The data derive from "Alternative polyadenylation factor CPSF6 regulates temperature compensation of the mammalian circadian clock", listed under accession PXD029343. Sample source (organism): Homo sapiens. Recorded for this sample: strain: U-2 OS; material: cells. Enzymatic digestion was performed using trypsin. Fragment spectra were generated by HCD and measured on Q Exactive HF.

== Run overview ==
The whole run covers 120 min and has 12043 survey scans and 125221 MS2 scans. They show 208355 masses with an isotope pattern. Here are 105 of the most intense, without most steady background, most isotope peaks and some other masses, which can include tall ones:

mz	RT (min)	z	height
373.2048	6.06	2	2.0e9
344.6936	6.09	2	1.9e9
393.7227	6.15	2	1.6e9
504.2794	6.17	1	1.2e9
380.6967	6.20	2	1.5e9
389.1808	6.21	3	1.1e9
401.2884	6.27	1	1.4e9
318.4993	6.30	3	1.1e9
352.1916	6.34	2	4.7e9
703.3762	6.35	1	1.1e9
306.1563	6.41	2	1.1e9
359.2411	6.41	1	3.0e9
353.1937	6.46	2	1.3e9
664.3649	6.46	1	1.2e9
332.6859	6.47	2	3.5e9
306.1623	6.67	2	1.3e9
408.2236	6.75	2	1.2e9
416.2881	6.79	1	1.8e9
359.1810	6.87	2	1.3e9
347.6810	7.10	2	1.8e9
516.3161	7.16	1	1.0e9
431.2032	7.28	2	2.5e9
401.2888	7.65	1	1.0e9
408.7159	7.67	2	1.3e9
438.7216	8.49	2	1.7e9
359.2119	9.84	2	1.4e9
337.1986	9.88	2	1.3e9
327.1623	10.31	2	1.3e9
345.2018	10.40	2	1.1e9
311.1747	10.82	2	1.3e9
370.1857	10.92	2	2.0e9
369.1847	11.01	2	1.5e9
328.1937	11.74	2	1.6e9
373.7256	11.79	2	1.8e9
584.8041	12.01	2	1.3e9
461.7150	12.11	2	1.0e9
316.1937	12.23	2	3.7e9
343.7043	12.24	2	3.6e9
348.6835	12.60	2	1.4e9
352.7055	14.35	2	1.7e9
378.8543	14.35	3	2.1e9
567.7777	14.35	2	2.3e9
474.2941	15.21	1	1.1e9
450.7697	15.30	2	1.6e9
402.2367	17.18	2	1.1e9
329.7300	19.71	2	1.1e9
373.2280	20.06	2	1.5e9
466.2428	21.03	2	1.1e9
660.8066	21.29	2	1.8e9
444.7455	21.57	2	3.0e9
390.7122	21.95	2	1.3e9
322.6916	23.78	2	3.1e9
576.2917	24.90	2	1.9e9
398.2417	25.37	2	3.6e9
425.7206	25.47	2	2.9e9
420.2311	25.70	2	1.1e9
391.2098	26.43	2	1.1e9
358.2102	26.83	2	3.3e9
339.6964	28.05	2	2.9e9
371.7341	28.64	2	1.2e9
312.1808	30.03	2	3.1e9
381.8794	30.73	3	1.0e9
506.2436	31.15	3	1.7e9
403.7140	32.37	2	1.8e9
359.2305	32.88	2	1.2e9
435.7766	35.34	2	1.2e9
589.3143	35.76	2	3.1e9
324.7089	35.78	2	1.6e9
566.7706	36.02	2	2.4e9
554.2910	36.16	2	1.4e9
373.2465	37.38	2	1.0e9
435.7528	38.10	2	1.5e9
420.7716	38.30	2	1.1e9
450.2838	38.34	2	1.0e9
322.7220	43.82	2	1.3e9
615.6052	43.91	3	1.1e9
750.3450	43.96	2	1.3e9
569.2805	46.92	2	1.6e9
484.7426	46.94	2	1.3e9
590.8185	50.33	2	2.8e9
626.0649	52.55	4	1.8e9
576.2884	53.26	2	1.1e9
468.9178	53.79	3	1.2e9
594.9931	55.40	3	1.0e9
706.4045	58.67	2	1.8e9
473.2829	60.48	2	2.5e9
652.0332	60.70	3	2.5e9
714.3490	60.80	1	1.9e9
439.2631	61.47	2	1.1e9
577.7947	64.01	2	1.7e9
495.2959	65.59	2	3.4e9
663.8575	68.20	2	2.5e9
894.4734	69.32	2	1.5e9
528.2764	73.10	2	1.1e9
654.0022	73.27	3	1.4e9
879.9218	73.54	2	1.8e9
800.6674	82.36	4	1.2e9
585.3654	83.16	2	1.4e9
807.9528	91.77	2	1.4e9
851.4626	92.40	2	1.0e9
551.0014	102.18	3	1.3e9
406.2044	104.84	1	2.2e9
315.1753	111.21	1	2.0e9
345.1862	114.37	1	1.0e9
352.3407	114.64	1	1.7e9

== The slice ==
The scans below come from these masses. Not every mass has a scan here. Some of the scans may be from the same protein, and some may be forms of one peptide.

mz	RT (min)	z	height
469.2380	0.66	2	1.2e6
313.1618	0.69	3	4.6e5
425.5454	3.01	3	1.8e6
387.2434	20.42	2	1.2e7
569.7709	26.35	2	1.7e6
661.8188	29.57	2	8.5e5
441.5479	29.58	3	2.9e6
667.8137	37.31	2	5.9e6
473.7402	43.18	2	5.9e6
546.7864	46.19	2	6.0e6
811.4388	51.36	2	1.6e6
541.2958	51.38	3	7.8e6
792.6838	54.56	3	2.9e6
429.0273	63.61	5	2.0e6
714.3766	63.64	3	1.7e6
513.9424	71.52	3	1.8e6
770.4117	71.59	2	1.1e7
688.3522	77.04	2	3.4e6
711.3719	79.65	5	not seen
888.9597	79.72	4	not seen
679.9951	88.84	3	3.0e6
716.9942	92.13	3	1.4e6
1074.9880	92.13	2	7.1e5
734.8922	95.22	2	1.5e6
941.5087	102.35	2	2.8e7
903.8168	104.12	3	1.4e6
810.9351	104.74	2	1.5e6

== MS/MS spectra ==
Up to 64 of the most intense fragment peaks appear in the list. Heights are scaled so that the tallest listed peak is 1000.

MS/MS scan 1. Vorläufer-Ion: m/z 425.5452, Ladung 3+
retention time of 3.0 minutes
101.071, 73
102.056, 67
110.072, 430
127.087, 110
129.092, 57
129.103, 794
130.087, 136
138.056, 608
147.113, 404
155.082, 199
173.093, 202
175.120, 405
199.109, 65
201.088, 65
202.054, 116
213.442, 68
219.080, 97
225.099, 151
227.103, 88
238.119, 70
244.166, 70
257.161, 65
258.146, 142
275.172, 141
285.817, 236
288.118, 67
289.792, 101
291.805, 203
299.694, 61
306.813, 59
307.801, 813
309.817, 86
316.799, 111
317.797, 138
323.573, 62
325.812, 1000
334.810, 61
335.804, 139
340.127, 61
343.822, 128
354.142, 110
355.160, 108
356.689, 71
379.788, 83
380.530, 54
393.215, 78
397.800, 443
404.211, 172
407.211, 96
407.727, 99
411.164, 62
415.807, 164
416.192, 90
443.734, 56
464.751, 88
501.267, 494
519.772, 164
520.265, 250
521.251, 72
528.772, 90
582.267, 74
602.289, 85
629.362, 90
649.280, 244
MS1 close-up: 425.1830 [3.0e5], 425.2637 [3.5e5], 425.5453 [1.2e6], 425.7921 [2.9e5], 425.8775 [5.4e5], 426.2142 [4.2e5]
Putative IDs:
#1 AM[Oxidation]QNNAKPEQK - 99%
Peak assignments: y1 = 147.113, y2 = 275.172, y3 = 404.211, y4 = 501.267, y5 = 629.362, y7++ = 407.727, y8++ = 464.751, y9++ = 528.772, y10++ = 602.289, b2 = 219.080, y1-H2O = 129.103, y1-NH3 = 130.087, y2-H2O = 257.161, y2-NH3 = 258.146, y9-H2O++ = 519.772, y9-NH3++ = 520.265, b2-CH4SO = 155.082, b6-CH4SO = 582.267, internal-PEQ = 355.160, imm Q = 101.071, imm E = 102.056

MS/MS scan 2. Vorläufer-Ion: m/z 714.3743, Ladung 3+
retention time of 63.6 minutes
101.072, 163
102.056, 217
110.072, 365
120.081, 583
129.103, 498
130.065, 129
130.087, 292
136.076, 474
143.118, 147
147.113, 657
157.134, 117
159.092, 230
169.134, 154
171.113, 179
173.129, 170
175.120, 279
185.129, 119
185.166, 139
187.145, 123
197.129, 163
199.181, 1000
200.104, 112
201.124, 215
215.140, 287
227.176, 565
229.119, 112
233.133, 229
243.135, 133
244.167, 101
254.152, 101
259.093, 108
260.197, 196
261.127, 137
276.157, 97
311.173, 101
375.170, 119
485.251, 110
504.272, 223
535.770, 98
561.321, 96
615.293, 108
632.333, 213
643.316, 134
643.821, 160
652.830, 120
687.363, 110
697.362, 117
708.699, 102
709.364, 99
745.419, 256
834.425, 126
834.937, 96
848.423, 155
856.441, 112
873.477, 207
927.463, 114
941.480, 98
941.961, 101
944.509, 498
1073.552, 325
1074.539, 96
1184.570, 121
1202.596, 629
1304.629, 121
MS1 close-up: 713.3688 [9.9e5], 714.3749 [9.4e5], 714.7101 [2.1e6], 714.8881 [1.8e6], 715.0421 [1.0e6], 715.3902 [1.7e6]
Putative IDs:
#1 M[Oxidation]LNVHLLPHTHDDVGWLK - 99%
Peak assignments: y1 = 147.113, y2 = 260.197, y8++ = 485.251, y9++ = 535.770, y11 = 1304.629, y11++ = 652.830, y12++ = 709.364, y14++ = 834.425, b2 = 261.127, b3 = 375.170, b15++ = 848.423, y1-H2O = 129.103, y1-NH3 = 130.087, y11-H2O++ = 643.821, b2-CH4SO = 197.129, b3-CH4SO = 311.173, a2 = 233.133, parent-NH3+++ = 708.699, imm H = 110.072, imm W = 159.092

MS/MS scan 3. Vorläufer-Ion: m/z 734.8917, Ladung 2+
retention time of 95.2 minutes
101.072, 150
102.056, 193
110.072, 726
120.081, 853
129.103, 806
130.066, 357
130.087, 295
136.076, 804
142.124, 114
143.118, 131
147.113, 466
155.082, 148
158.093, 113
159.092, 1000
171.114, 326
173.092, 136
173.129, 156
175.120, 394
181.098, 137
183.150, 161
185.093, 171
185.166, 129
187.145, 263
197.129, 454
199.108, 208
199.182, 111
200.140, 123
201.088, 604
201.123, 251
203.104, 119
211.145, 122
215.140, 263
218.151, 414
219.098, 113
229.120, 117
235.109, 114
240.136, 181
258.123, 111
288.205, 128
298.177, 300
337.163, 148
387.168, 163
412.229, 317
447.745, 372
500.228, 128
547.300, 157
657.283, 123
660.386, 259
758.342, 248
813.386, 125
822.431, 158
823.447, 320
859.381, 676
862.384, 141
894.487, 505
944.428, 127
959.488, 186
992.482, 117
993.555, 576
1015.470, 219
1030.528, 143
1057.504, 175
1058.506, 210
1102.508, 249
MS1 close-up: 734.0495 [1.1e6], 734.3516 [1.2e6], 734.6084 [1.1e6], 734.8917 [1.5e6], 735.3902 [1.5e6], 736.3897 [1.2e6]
Putative IDs:
#1 GHAAPILYAVWAEA - 99%
Peak assignments: y2 = 219.098, b4 = 337.163, b6 = 547.300, b7 = 660.386, b8 = 823.447, b8++ = 412.229, b9 = 894.487, b9++ = 447.745, b10 = 993.555, y2-H2O = 201.088, internal-AAP = 240.136, internal-WAE = 387.168, imm E = 102.056, imm H = 110.072, imm Y = 136.076, imm W = 159.092

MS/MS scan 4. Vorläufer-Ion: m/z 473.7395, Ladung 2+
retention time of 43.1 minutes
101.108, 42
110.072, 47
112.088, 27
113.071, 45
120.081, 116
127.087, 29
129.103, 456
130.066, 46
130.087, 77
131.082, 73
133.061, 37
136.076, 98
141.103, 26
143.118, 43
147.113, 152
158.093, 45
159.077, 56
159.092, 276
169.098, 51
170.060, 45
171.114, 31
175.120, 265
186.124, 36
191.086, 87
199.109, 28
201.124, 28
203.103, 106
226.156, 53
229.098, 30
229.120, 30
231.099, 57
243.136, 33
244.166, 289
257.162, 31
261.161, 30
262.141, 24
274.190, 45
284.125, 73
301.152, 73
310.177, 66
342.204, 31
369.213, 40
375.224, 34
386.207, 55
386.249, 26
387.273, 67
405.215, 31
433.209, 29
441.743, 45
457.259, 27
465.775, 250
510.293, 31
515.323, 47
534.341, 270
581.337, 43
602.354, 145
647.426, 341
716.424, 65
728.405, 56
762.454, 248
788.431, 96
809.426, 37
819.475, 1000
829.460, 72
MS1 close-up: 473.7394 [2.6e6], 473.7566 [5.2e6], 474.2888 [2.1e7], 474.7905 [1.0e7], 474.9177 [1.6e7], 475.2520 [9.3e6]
Putative IDs:
#1 M[Oxidation]AFASIYK - 85%
Peak assignments: y1 = 147.113, y2 = 310.177, y4 = 510.293, y5 = 581.337, y6 = 728.405, y1-H2O = 129.103, y1-NH3 = 130.087, a2 = 191.086, parent-CH4SO++ = 441.743, imm K = 101.108, imm F = 120.081, imm Y = 136.076

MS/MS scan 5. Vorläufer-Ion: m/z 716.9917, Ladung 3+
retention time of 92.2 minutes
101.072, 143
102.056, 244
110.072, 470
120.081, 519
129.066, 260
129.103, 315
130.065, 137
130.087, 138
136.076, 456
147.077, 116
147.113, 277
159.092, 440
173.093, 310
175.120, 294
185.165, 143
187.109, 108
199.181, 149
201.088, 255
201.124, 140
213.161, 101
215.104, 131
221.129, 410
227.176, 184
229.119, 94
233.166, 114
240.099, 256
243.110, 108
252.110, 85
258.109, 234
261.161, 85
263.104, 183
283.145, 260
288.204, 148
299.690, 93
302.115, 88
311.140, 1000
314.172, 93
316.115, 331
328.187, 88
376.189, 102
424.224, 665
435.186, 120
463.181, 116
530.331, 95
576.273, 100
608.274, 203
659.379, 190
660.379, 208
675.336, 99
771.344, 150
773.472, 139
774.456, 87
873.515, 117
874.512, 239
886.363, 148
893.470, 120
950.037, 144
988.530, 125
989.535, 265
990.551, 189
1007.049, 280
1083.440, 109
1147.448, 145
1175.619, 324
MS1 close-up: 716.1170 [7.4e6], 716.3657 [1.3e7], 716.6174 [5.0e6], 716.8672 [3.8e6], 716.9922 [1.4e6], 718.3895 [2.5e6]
Putative IDs:
#1 AEDFIVDVINM[Oxidation]DYGM[Oxidation]QEK - 99%
Peak assignments: y1 = 147.113, y5 = 608.274, y6 = 771.344, y7 = 886.363, y9 = 1147.448, b2 = 201.088, b3 = 316.115, b4 = 463.181, b5 = 576.273, b6 = 675.336, y1-H2O = 129.103, y1-NH3 = 130.087, y2-NH3++ = 130.065, y9-CH4SO = 1083.440, a2 = 173.093, a4 = 435.186, internal-VDV = 314.172, internal-IVD = 328.187, internal-DFI = 376.189, imm Q = 101.072, imm E = 102.056, imm F = 120.081, imm Y = 136.076

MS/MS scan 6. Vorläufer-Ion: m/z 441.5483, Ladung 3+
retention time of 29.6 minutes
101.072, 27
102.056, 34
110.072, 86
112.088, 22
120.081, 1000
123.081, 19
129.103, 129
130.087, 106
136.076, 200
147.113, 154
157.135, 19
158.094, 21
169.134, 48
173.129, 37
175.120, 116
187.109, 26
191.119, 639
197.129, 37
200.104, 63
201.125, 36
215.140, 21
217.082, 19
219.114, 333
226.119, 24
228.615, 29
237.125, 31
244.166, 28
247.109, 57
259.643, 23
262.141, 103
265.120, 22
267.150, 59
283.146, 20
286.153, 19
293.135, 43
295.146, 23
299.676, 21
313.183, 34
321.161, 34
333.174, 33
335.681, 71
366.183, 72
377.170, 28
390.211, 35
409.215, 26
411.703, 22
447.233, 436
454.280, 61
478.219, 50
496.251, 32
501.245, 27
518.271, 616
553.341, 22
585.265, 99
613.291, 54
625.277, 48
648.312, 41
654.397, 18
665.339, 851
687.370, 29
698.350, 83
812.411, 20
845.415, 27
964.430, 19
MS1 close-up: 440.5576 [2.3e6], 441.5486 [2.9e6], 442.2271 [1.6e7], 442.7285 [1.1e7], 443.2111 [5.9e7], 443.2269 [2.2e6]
Putative IDs:
#1 PSRDELFTDDK - 99%
Peak assignments: y1 = 147.113, y2 = 262.141, y3 = 377.170, y4 = 478.219, y10++ = 613.291, b4++ = 228.615, b5 = 585.265, b5++ = 293.135, b6 = 698.350, b7 = 845.415, y1-H2O = 129.103, y1-NH3 = 130.087, y8-H2O = 964.430, imm E = 102.056, imm R-NH3 = 112.088, imm F = 120.081

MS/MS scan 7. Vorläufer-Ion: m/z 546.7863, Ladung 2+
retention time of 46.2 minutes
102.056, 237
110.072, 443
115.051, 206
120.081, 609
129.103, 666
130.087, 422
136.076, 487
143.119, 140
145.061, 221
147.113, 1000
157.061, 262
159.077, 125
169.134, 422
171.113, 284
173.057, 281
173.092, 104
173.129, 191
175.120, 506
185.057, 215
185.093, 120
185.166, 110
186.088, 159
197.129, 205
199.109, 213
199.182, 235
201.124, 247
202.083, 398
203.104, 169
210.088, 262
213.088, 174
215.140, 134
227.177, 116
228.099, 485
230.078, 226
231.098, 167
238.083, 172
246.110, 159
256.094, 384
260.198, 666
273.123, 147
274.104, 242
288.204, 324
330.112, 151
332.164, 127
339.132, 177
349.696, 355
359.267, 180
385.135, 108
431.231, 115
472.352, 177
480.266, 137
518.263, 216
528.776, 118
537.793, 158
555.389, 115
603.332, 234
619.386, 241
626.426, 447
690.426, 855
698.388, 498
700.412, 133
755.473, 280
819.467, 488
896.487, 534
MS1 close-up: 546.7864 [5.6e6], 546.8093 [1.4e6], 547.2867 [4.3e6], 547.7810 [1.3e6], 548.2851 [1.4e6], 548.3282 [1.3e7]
Putative IDs:
#1 DGTEAM[Oxidation]LVLK - 99%
Peak assignments: y1 = 147.113, y2 = 260.198, y3 = 359.267, y4 = 472.352, y5 = 619.386, y6 = 690.426, y7 = 819.467, b2 = 173.057, b3 = 274.104, y1-H2O = 129.103, y1-NH3 = 130.087, y5-CH4SO = 555.389, y6-CH4SO = 626.426, y7-CH4SO = 755.473, y9-H2O++ = 480.266, b3-H2O = 256.094, b4-H2O = 385.135, a2 = 145.061, a3 = 246.110, internal-AM[Oxidation]L = 332.164, internal-AM[Oxidation]LV = 431.231, imm E = 102.056

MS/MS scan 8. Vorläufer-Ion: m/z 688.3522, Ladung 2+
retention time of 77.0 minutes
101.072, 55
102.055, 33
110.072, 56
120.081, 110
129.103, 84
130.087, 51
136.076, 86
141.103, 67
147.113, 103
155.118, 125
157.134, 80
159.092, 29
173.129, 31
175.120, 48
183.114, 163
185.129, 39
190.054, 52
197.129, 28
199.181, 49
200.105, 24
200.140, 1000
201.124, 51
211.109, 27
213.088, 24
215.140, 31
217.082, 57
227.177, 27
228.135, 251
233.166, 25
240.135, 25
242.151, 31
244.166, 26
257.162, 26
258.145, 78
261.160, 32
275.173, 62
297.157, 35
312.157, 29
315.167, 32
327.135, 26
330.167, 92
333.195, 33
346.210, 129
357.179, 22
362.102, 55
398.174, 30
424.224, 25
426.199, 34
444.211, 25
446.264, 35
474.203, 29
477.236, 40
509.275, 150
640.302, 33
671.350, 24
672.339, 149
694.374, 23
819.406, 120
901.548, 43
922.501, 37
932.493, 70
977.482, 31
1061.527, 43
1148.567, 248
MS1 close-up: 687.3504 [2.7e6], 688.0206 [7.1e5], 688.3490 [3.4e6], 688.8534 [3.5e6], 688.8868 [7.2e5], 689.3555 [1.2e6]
Putative IDs:
#1 NISELFYYAQK - 99%
Peak assignments: y1 = 147.113, y2 = 275.173, y3 = 346.210, y4 = 509.275, y5 = 672.339, y6 = 819.406, y7 = 932.493, y8 = 1061.527, y9 = 1148.567, b2 = 228.135, b3 = 315.167, b4 = 444.211, y1-H2O = 129.103, y1-NH3 = 130.087, y2-H2O = 257.162, y2-NH3 = 258.145, b2-NH3 = 211.109, b3-H2O = 297.157, b4-H2O = 426.199, a2 = 200.140, internal-IS-CO = 173.129, internal-IS-H2O = 183.114, internal-AQ = 200.105, internal-IS = 201.124, internal-SE = 217.082, internal-LF-CO = 233.166, internal-LF = 261.160, internal-ISE-H2O = 312.157, internal-YY = 327.135, internal-ISE = 330.167, internal-YYA = 398.174, internal-LFY = 424.224, internal-FYY = 474.203, internal-SELF = 477.236, imm Q = 101.072, imm E = 102.055, imm F = 120.081, imm Y = 136.076

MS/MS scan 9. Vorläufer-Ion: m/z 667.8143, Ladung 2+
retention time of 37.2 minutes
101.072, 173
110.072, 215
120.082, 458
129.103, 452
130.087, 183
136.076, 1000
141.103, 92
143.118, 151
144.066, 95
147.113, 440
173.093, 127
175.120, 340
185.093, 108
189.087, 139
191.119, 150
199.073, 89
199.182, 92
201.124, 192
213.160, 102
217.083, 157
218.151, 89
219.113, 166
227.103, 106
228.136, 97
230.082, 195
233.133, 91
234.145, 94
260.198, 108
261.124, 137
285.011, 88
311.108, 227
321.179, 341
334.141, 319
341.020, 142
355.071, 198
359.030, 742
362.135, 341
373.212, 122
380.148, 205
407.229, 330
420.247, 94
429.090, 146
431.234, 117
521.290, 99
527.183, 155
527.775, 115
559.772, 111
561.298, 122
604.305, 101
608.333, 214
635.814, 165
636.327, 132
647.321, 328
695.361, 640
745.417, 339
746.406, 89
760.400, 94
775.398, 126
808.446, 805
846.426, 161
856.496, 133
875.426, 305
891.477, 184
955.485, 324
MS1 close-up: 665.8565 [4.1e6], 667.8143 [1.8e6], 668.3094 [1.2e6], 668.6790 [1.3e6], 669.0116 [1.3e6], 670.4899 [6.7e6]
Putative IDs:
#1 DTYM[Oxidation]LSSTVSSK - 99%
Peak assignments: y1 = 147.113, y2 = 234.145, y3 = 321.179, y4 = 420.247, y5 = 521.290, y6 = 608.333, y7 = 695.361, y8 = 808.446, y9 = 955.485, y10++ = 559.772, b2 = 217.083, b3 = 380.148, b4 = 527.183, y1-H2O = 129.103, y1-NH3 = 130.087, y9-CH4SO = 891.477, y10-CH4SO++ = 527.775, b2-H2O = 199.073, b3-H2O = 362.135, a2 = 189.087, parent-CH4SO++ = 635.814, imm Y = 136.076

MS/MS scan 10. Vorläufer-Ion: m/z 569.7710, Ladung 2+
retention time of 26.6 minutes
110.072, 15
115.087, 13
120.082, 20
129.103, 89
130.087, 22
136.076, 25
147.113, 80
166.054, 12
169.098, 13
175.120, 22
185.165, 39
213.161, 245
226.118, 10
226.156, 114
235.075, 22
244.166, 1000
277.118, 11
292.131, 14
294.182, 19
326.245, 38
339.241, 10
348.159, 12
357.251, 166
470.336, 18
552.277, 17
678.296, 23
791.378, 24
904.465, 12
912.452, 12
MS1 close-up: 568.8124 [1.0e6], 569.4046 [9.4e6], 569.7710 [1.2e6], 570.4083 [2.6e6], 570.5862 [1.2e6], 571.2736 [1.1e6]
Putative IDs:
#1 M[Oxidation]SLIEEEGSK - 90%
Peak assignments: y1 = 147.113, y6 = 678.296, y7 = 791.378, y8 = 904.465, b2 = 235.075, b3 = 348.159, y1-H2O = 129.103, y1-NH3 = 130.087

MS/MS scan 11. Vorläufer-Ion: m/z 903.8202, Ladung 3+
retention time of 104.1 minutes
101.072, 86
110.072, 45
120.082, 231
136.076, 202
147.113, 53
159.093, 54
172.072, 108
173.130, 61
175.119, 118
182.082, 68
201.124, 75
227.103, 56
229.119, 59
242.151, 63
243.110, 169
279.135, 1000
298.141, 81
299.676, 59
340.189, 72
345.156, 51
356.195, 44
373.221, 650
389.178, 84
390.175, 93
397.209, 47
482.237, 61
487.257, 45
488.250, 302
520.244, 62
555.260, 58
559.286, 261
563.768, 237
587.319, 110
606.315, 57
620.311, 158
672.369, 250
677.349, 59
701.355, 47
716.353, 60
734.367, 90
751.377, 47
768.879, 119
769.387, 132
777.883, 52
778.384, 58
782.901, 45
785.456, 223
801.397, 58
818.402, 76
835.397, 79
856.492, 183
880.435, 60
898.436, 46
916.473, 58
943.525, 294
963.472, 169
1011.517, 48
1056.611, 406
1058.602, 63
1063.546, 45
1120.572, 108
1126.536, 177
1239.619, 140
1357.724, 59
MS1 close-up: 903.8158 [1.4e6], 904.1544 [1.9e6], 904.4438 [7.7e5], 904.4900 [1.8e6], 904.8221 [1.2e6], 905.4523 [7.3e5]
Putative IDs:
#1 NDIQHAGVQYILDSVISALLADPTR - 99%
Peak assignments: y1 = 175.119, y3 = 373.221, y4 = 488.250, y5 = 559.286, y6 = 672.369, y7 = 785.456, y8 = 856.492, y9 = 943.525, y10 = 1056.611, b9 = 963.472, b9++ = 482.237, b10 = 1126.536, b10++ = 563.768, b11 = 1239.619, b11++ = 620.311, b13++ = 734.367, b14++ = 777.883, y3-NH3 = 356.195, b10-NH3++ = 555.260, b14-H2O++ = 768.879, internal-IS-CO = 173.130, internal-IS = 201.124, internal-DI = 229.119, internal-IQ = 242.151, internal-LADP = 397.209, imm Q = 101.072, imm H = 110.072, imm Y = 136.076, b14-H2O++ iso1 = 769.387, b14++ iso1 = 778.384

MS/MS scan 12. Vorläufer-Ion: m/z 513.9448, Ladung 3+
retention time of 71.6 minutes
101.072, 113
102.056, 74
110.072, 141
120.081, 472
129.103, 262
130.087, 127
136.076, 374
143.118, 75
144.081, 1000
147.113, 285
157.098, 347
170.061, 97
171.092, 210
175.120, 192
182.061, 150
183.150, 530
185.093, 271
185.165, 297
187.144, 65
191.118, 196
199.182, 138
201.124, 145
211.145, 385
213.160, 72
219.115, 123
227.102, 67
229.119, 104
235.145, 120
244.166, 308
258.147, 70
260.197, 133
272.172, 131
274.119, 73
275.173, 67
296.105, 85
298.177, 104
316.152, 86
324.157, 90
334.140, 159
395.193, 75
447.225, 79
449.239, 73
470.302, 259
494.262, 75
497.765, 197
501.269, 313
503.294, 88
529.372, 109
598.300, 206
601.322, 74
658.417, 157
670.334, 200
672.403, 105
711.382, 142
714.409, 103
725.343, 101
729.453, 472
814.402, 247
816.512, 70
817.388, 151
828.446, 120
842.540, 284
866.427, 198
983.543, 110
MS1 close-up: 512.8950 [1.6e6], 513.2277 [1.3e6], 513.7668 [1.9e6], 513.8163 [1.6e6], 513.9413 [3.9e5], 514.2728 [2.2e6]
Putative IDs:
#1 AFDLVPPEAVPEQK - 99%
Peak assignments: y1 = 147.113, y2 = 275.173, y4 = 501.269, y8++ = 449.239, y9++ = 497.765, b2 = 219.115, b3 = 334.140, b4 = 447.225, y1-H2O = 129.103, y1-NH3 = 130.087, y2-NH3 = 258.147, a2 = 191.118, imm Q = 101.072, imm E = 102.056, imm F = 120.081

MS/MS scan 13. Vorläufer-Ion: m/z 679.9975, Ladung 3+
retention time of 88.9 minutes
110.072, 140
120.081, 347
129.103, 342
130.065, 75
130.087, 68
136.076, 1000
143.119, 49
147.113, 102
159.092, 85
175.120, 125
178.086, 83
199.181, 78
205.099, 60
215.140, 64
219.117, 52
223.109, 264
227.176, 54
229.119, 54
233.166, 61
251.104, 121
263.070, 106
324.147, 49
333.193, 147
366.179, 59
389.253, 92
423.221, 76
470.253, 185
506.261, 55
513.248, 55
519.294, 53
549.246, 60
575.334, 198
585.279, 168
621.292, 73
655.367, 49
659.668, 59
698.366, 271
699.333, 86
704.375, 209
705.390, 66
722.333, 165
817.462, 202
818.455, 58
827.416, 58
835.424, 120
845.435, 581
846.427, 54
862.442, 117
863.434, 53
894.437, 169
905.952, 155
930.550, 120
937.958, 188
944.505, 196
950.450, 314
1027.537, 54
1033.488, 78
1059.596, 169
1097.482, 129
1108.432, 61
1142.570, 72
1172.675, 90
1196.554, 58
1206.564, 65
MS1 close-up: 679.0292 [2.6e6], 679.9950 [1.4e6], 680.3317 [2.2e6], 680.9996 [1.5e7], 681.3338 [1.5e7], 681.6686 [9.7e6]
Putative IDs:
#1 YSSM[Oxidation]EDHLEILEWTLR - 99%
Peak assignments: y1 = 175.120, y3 = 389.253, y4 = 575.334, y5 = 704.375, y6 = 817.462, y7 = 930.550, y8 = 1059.596, y9 = 1172.675, y10++ = 655.367, y14++ = 894.437, y15++ = 937.958, b2 = 251.104, b9 = 1108.432, y14-CH4SO++ = 862.442, y15-CH4SO++ = 905.952, a2 = 223.109, internal-DHL = 366.179, imm H = 110.072, imm Y = 136.076, imm W = 159.092

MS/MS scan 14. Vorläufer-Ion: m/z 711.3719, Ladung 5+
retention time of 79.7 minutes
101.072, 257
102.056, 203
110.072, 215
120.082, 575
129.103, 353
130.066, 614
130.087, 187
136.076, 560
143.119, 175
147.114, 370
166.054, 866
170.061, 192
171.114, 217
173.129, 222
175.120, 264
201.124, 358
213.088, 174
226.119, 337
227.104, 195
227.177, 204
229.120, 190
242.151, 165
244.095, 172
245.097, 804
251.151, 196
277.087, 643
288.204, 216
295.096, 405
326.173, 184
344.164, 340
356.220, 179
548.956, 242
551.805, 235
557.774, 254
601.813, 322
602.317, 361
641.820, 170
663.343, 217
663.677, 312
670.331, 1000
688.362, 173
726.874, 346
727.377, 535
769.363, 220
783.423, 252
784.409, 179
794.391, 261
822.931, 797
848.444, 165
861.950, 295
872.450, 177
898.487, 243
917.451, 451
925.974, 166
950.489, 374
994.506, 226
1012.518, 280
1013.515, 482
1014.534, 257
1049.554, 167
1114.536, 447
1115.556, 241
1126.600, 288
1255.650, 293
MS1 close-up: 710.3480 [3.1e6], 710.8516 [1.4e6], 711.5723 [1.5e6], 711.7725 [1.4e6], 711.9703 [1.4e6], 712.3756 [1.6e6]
Putative IDs:
#1 M[Oxidation]PYLSHQQLPAGILPM[Oxidation]VPEVAQAVGVSQGHHTK - 90%
Peak assignments: y1 = 147.114, y7 = 794.391, y9 = 950.489, y10 = 1049.554, y16++ = 822.931, y16+++ = 548.956, y19++ = 994.506, y19+++ = 663.343, b2 = 245.097, b9 = 1114.536, b9++ = 557.774, b11++ = 641.820, b12++ = 670.331, b13++ = 726.874, y1-H2O = 129.103, y1-NH3 = 130.087, b3-CH4SO = 344.164, internal-PAG = 226.119, internal-AGI = 242.151, internal-VPE = 326.173, imm Q = 101.072, imm E = 102.056, imm H = 110.072, imm Y = 136.076, y19+++ iso1 = 663.677, b13++ iso1 = 727.377

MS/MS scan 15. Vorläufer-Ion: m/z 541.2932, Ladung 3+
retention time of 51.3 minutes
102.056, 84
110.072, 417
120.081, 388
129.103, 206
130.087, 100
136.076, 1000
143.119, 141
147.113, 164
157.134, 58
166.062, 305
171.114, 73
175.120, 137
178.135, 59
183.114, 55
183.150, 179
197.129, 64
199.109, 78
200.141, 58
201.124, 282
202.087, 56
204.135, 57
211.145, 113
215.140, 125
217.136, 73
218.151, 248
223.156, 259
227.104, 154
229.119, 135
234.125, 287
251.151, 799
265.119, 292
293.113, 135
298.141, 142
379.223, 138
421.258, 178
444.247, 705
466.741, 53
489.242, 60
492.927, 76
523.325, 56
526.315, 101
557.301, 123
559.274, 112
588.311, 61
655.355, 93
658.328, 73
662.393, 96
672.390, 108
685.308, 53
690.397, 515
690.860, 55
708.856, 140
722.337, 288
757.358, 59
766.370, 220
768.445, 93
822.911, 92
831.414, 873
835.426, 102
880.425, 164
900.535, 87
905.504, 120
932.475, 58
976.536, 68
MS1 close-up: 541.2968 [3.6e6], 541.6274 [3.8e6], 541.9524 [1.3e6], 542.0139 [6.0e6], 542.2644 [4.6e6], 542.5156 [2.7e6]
Putative IDs:
#1 AVLHPTAPLYDPEAK - 99%
Peak assignments: y1 = 147.113, y2 = 218.151, y4 = 444.247, y5 = 559.274, y6 = 722.337, y7 = 835.426, y8 = 932.475, y8++ = 466.741, b2 = 171.114, b4 = 421.258, b7 = 690.397, b9 = 900.535, y1-H2O = 129.103, y1-NH3 = 130.087, y2-H2O = 200.141, y2-NH3 = 201.124, b7-H2O = 672.390, a2 = 143.119, internal-PEA = 298.141, imm E = 102.056, imm H = 110.072, imm Y = 136.076

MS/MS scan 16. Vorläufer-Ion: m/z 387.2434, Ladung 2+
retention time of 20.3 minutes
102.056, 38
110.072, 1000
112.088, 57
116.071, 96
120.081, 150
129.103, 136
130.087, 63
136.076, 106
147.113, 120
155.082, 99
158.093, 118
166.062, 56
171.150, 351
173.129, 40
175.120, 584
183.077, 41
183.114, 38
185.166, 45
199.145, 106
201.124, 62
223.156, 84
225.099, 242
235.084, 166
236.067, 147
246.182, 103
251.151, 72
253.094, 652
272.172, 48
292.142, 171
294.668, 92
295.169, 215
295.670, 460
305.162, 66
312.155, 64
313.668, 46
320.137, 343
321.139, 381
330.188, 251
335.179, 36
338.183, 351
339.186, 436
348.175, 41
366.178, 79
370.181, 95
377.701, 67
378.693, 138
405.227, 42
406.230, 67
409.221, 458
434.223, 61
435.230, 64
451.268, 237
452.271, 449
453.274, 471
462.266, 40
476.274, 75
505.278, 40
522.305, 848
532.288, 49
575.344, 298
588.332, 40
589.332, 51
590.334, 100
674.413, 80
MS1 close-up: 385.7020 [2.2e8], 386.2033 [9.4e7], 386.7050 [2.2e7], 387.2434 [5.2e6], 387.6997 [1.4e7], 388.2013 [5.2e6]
Putative IDs:
#1 VVVTEVK - 90%
Peak assignments: y1 = 147.113, y2 = 246.182, y4 = 476.274, y5 = 575.344, y6 = 674.413, b2 = 199.145, y1-H2O = 129.103, y1-NH3 = 130.087, a2 = 171.150, imm E = 102.056

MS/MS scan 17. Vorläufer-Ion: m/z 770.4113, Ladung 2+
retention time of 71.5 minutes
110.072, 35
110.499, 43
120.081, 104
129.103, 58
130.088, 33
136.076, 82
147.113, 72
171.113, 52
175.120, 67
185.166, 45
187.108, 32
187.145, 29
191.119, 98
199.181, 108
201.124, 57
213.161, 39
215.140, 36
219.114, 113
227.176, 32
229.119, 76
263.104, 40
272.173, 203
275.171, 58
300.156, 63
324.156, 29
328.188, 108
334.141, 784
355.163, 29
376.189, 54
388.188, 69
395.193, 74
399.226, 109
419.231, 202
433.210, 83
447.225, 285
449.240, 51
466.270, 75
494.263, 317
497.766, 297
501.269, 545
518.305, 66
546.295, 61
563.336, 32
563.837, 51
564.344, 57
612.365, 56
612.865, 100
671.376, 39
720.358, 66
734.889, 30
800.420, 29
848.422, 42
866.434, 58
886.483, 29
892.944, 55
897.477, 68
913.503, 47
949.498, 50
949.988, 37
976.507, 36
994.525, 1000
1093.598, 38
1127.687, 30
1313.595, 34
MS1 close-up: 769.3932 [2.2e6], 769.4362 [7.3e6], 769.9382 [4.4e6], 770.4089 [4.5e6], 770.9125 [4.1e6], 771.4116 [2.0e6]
The same neutral mass as scan 12, at another charge and at about the same time. Shared peaks include that scan's b2, b3, b4, y1, y2, y4, y8++ and y9++.
Putative IDs:
#1 AFDLVPPEAVPEQK - 99%
Peak assignments: y1 = 147.113, y2 = 275.171, y4 = 501.269, y6 = 671.376, y7 = 800.420, y8 = 897.477, y8++ = 449.240, y9 = 994.525, y9++ = 497.766, y10 = 1093.598, y13++ = 734.889, b2 = 219.114, b3 = 334.141, b4 = 447.225, b5 = 546.295, y1-H2O = 129.103, y1-NH3 = 130.088, y9-H2O = 976.507, a2 = 191.119, a4 = 419.231, internal-AV = 171.113, internal-LV-CO = 185.166, internal-DL-CO = 201.124, internal-LV = 213.161, internal-DL = 229.119, internal-FD = 263.104, internal-EAV = 300.156, internal-PPE = 324.156, internal-DLV = 328.188, internal-PEQ = 355.163, internal-FDL = 376.189, internal-PPEA = 395.193, internal-PPEAV = 494.263, imm F = 120.081

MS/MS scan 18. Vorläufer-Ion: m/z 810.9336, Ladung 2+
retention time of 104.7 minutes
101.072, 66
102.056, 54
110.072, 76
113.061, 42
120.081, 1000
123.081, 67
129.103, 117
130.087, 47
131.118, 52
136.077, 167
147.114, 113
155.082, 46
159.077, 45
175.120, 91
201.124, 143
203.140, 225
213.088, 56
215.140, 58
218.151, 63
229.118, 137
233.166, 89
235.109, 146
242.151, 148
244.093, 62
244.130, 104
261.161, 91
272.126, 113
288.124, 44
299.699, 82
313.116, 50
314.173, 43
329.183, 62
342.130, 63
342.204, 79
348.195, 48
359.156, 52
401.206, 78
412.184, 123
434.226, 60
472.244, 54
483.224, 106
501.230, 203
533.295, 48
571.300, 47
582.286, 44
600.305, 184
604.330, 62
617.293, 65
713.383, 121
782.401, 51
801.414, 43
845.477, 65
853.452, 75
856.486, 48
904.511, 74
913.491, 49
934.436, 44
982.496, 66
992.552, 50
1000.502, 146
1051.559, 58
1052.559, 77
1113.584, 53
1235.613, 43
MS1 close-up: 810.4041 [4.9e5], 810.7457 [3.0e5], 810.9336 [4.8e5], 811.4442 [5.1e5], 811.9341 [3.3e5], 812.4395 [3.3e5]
Putative IDs:
#1 DGVSAAVISAELASFLA - 99%
Peak assignments: y2 = 203.140, b3 = 272.126, b4 = 359.156, b6 = 501.230, b7 = 600.305, b8 = 713.383, b11 = 1000.502, b12 = 1113.584, b5-H2O = 412.184, b6-H2O = 483.224, b7-H2O = 582.286, b9-H2O = 782.401, b10-H2O = 853.452, b11-H2O = 982.496, a3 = 244.130, internal-SA = 159.077, internal-IS = 201.124, internal-FL-CO = 233.166, internal-SF = 235.109, internal-AAV = 242.151, internal-FL = 261.161, internal-AEL = 314.173, internal-VSAA = 329.183, internal-SFL = 348.195, internal-ISAE = 401.206, imm E = 102.056, imm F = 120.081

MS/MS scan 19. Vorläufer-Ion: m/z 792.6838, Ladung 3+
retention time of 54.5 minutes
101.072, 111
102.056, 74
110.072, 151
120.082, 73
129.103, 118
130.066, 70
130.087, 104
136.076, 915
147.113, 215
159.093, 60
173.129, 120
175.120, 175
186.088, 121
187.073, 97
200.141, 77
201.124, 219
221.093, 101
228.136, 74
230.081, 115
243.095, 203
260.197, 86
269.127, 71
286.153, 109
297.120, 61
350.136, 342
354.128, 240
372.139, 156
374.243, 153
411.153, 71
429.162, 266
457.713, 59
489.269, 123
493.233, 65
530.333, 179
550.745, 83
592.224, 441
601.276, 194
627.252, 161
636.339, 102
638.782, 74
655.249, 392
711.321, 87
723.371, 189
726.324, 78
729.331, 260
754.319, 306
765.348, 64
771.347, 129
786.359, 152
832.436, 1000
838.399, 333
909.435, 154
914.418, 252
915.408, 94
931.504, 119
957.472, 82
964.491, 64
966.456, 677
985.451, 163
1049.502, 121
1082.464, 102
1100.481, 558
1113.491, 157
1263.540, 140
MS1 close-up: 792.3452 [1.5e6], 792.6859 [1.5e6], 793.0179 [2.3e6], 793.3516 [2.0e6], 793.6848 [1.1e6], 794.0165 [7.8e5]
Putative IDs:
#1 ERWEQGQADYM[Oxidation]GADSFDNIK - 99%
Peak assignments: y1 = 147.113, y2 = 260.197, y3 = 374.243, y4 = 489.269, y5 = 636.339, y6 = 723.371, y7 = 838.399, y8 = 909.435, y9 = 966.456, y10 = 1113.491, y11++ = 638.782, b2 = 286.153, b4 = 601.276, b5 = 729.331, b6 = 786.359, b7 = 914.418, b7++ = 457.713, b8 = 985.451, b8++ = 493.233, b9 = 1100.481, b9++ = 550.745, b10 = 1263.540, y1-H2O = 129.103, y1-NH3 = 130.087, b2-NH3 = 269.127, b5-H2O = 711.321, b9-H2O = 1082.464, a1 = 102.056, parent-CH4SO+++ = 771.347, internal-QG = 186.088, internal-AD = 187.073, internal-NI-CO = 200.141, internal-NI = 228.136, internal-ADY = 350.136, imm Q = 101.072, imm F = 120.082, imm Y = 136.076, imm W = 159.093

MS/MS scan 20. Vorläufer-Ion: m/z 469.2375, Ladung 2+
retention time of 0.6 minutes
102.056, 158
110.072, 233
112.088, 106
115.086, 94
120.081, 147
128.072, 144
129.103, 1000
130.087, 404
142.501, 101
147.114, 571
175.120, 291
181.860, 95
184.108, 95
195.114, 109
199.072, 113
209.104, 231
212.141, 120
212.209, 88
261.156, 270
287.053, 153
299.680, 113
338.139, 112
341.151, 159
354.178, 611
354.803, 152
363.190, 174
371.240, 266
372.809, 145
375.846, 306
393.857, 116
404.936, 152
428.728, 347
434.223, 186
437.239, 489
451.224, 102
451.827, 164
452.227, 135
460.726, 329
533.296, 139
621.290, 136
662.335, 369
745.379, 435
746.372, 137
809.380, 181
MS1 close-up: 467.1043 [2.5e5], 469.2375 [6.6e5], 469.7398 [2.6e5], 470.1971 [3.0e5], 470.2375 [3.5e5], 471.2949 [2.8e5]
Putative IDs:
#1 KM[Oxidation]EVASEK - 99%
Peak assignments: y1 = 147.114, y3 = 363.190, y4 = 434.223, y5 = 533.296, y6 = 662.335, y7 = 809.380, y1-H2O = 129.103, y1-NH3 = 130.087, y4-NH3++ = 209.104, y7-CH4SO = 745.379, b2-CH4SO = 212.141, parent-CH4SO++ = 437.239, parent-NH3++ = 460.726, imm E = 102.056

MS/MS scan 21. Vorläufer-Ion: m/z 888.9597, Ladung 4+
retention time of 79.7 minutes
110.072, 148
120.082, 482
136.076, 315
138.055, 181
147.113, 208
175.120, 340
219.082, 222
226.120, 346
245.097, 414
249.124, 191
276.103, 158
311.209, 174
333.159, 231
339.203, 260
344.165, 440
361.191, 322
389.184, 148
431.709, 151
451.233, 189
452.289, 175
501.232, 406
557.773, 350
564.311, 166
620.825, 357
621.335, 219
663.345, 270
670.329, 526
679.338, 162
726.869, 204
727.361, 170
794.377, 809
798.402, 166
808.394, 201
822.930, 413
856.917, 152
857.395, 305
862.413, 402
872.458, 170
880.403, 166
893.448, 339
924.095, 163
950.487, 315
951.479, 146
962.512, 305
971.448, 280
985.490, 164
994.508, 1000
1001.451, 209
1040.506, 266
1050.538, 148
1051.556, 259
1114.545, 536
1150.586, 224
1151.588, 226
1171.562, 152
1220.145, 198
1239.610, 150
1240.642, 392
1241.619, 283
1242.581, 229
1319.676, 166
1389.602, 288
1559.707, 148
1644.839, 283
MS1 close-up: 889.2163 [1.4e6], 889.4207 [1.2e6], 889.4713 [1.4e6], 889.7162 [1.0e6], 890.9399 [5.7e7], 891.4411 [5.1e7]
Same neutral mass as scan 14, at another charge and at about the same time. Shared peaks include that scan's b12++, b13++, y1, y7, y9, y16++, y19++ and y19+++.
Putative IDs:
#1 M[Oxidation]PYLSHQQLPAGILPM[Oxidation]VPEVAQAVGVSQGHHTK - 90%
Peak assignments: y1 = 147.113, y7 = 794.377, y8 = 893.448, y9 = 950.487, y13 = 1319.676, y16 = 1644.839, y16++ = 822.930, y17++ = 872.458, y19++ = 994.508, y19+++ = 663.345, y24++ = 1220.145, b2 = 245.097, b8 = 1001.451, b8++ = 501.232, b9 = 1114.545, b9++ = 557.773, b12++ = 670.329, b13++ = 726.869, y7-NH3++ = 389.184, y19-CH4SO++ = 962.512, y19-H2O++ = 985.490, b9-CH4SO = 1050.538, internal-PAG = 226.120, internal-QLP = 339.203, internal-PM[Oxidation]V = 344.165, internal-PAGIL = 452.289, imm H = 110.072, imm Y = 136.076

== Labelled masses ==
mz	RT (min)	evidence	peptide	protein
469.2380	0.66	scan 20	KM[Oxidation]EVASEK	NUP50
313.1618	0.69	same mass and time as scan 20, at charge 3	KM[Oxidation]EVASEK	NUP50
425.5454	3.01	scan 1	AM[Oxidation]QNNAKPEQK	ADRM1
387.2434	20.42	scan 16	VVVTEVK	NUP50
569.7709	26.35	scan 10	M[Oxidation]SLIEEEGSK	PYGL
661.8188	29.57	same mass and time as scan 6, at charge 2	PSRDELFTDDK	CPT2
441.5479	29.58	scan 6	PSRDELFTDDK	CPT2
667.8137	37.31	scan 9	DTYM[Oxidation]LSSTVSSK	PGM2
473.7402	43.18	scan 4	M[Oxidation]AFASIYK	TKT
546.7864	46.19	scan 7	DGTEAM[Oxidation]LVLK	PIGU
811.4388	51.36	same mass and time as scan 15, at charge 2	AVLHPTAPLYDPEAK	RHOT2
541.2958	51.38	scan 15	AVLHPTAPLYDPEAK	RHOT2
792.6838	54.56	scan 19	ERWEQGQADYM[Oxidation]GADSFDNIK	GYG1
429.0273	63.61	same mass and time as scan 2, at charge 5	M[Oxidation]LNVHLLPHTHDDVGWLK	MAN2B1
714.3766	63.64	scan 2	M[Oxidation]LNVHLLPHTHDDVGWLK	MAN2B1
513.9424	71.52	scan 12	AFDLVPPEAVPEQK	PGM2
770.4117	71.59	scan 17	AFDLVPPEAVPEQK	PGM2
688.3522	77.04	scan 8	NISELFYYAQK	RHOT2 (or a close relative)
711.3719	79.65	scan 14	M[Oxidation]PYLSHQQLPAGILPM[Oxidation]VPEVAQAVGVSQGHHTK	STAU1
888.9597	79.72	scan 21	M[Oxidation]PYLSHQQLPAGILPM[Oxidation]VPEVAQAVGVSQGHHTK	STAU1
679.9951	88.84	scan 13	YSSM[Oxidation]EDHLEILEWTLR	POLD2
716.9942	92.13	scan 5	AEDFIVDVINM[Oxidation]DYGM[Oxidation]QEK	SAMHD1
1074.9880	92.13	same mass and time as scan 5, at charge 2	AEDFIVDVINM[Oxidation]DYGM[Oxidation]QEK	SAMHD1
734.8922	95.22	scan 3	GHAAPILYAVWAEA	TKT
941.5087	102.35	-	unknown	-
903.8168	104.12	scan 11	NDIQHAGVQYILDSVISALLADPTR	MAN2B1
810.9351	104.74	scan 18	DGVSAAVISAELASFLA	PGM2

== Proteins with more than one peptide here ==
- Scans 2 and 11: 2 peptides of Lysosomal alpha-mannosidase (MAN2B1, O00754). These scans cover residues 62-79 and 90-114 of its 1011 residues.
- Scans 3 and 4: 2 peptides of Transketolase (TKT, P29401). These scans cover residues 76-89 and 167-174 of its 623 residues.
- Scans 8 and 15: 2 peptides of Mitochondrial Rho GTPase 2 (RHOT2, Q8IXI1). These scans cover residues 154-179 of its 618 residues. 1 of the peptides could also come from a close relative.
- Scans 9, 12, 17 and 18: 3 peptides of Phosphopentomutase (PGM2, Q96G03). These scans cover residues 269-282, 371-382 and 439-455 of its 612 residues.
- Scans 16 and 20: 2 peptides of Nuclear pore complex protein Nup50 (NUP50, Q9UKX7). These scans cover residues 250-257 and 347-353 of its 468 residues.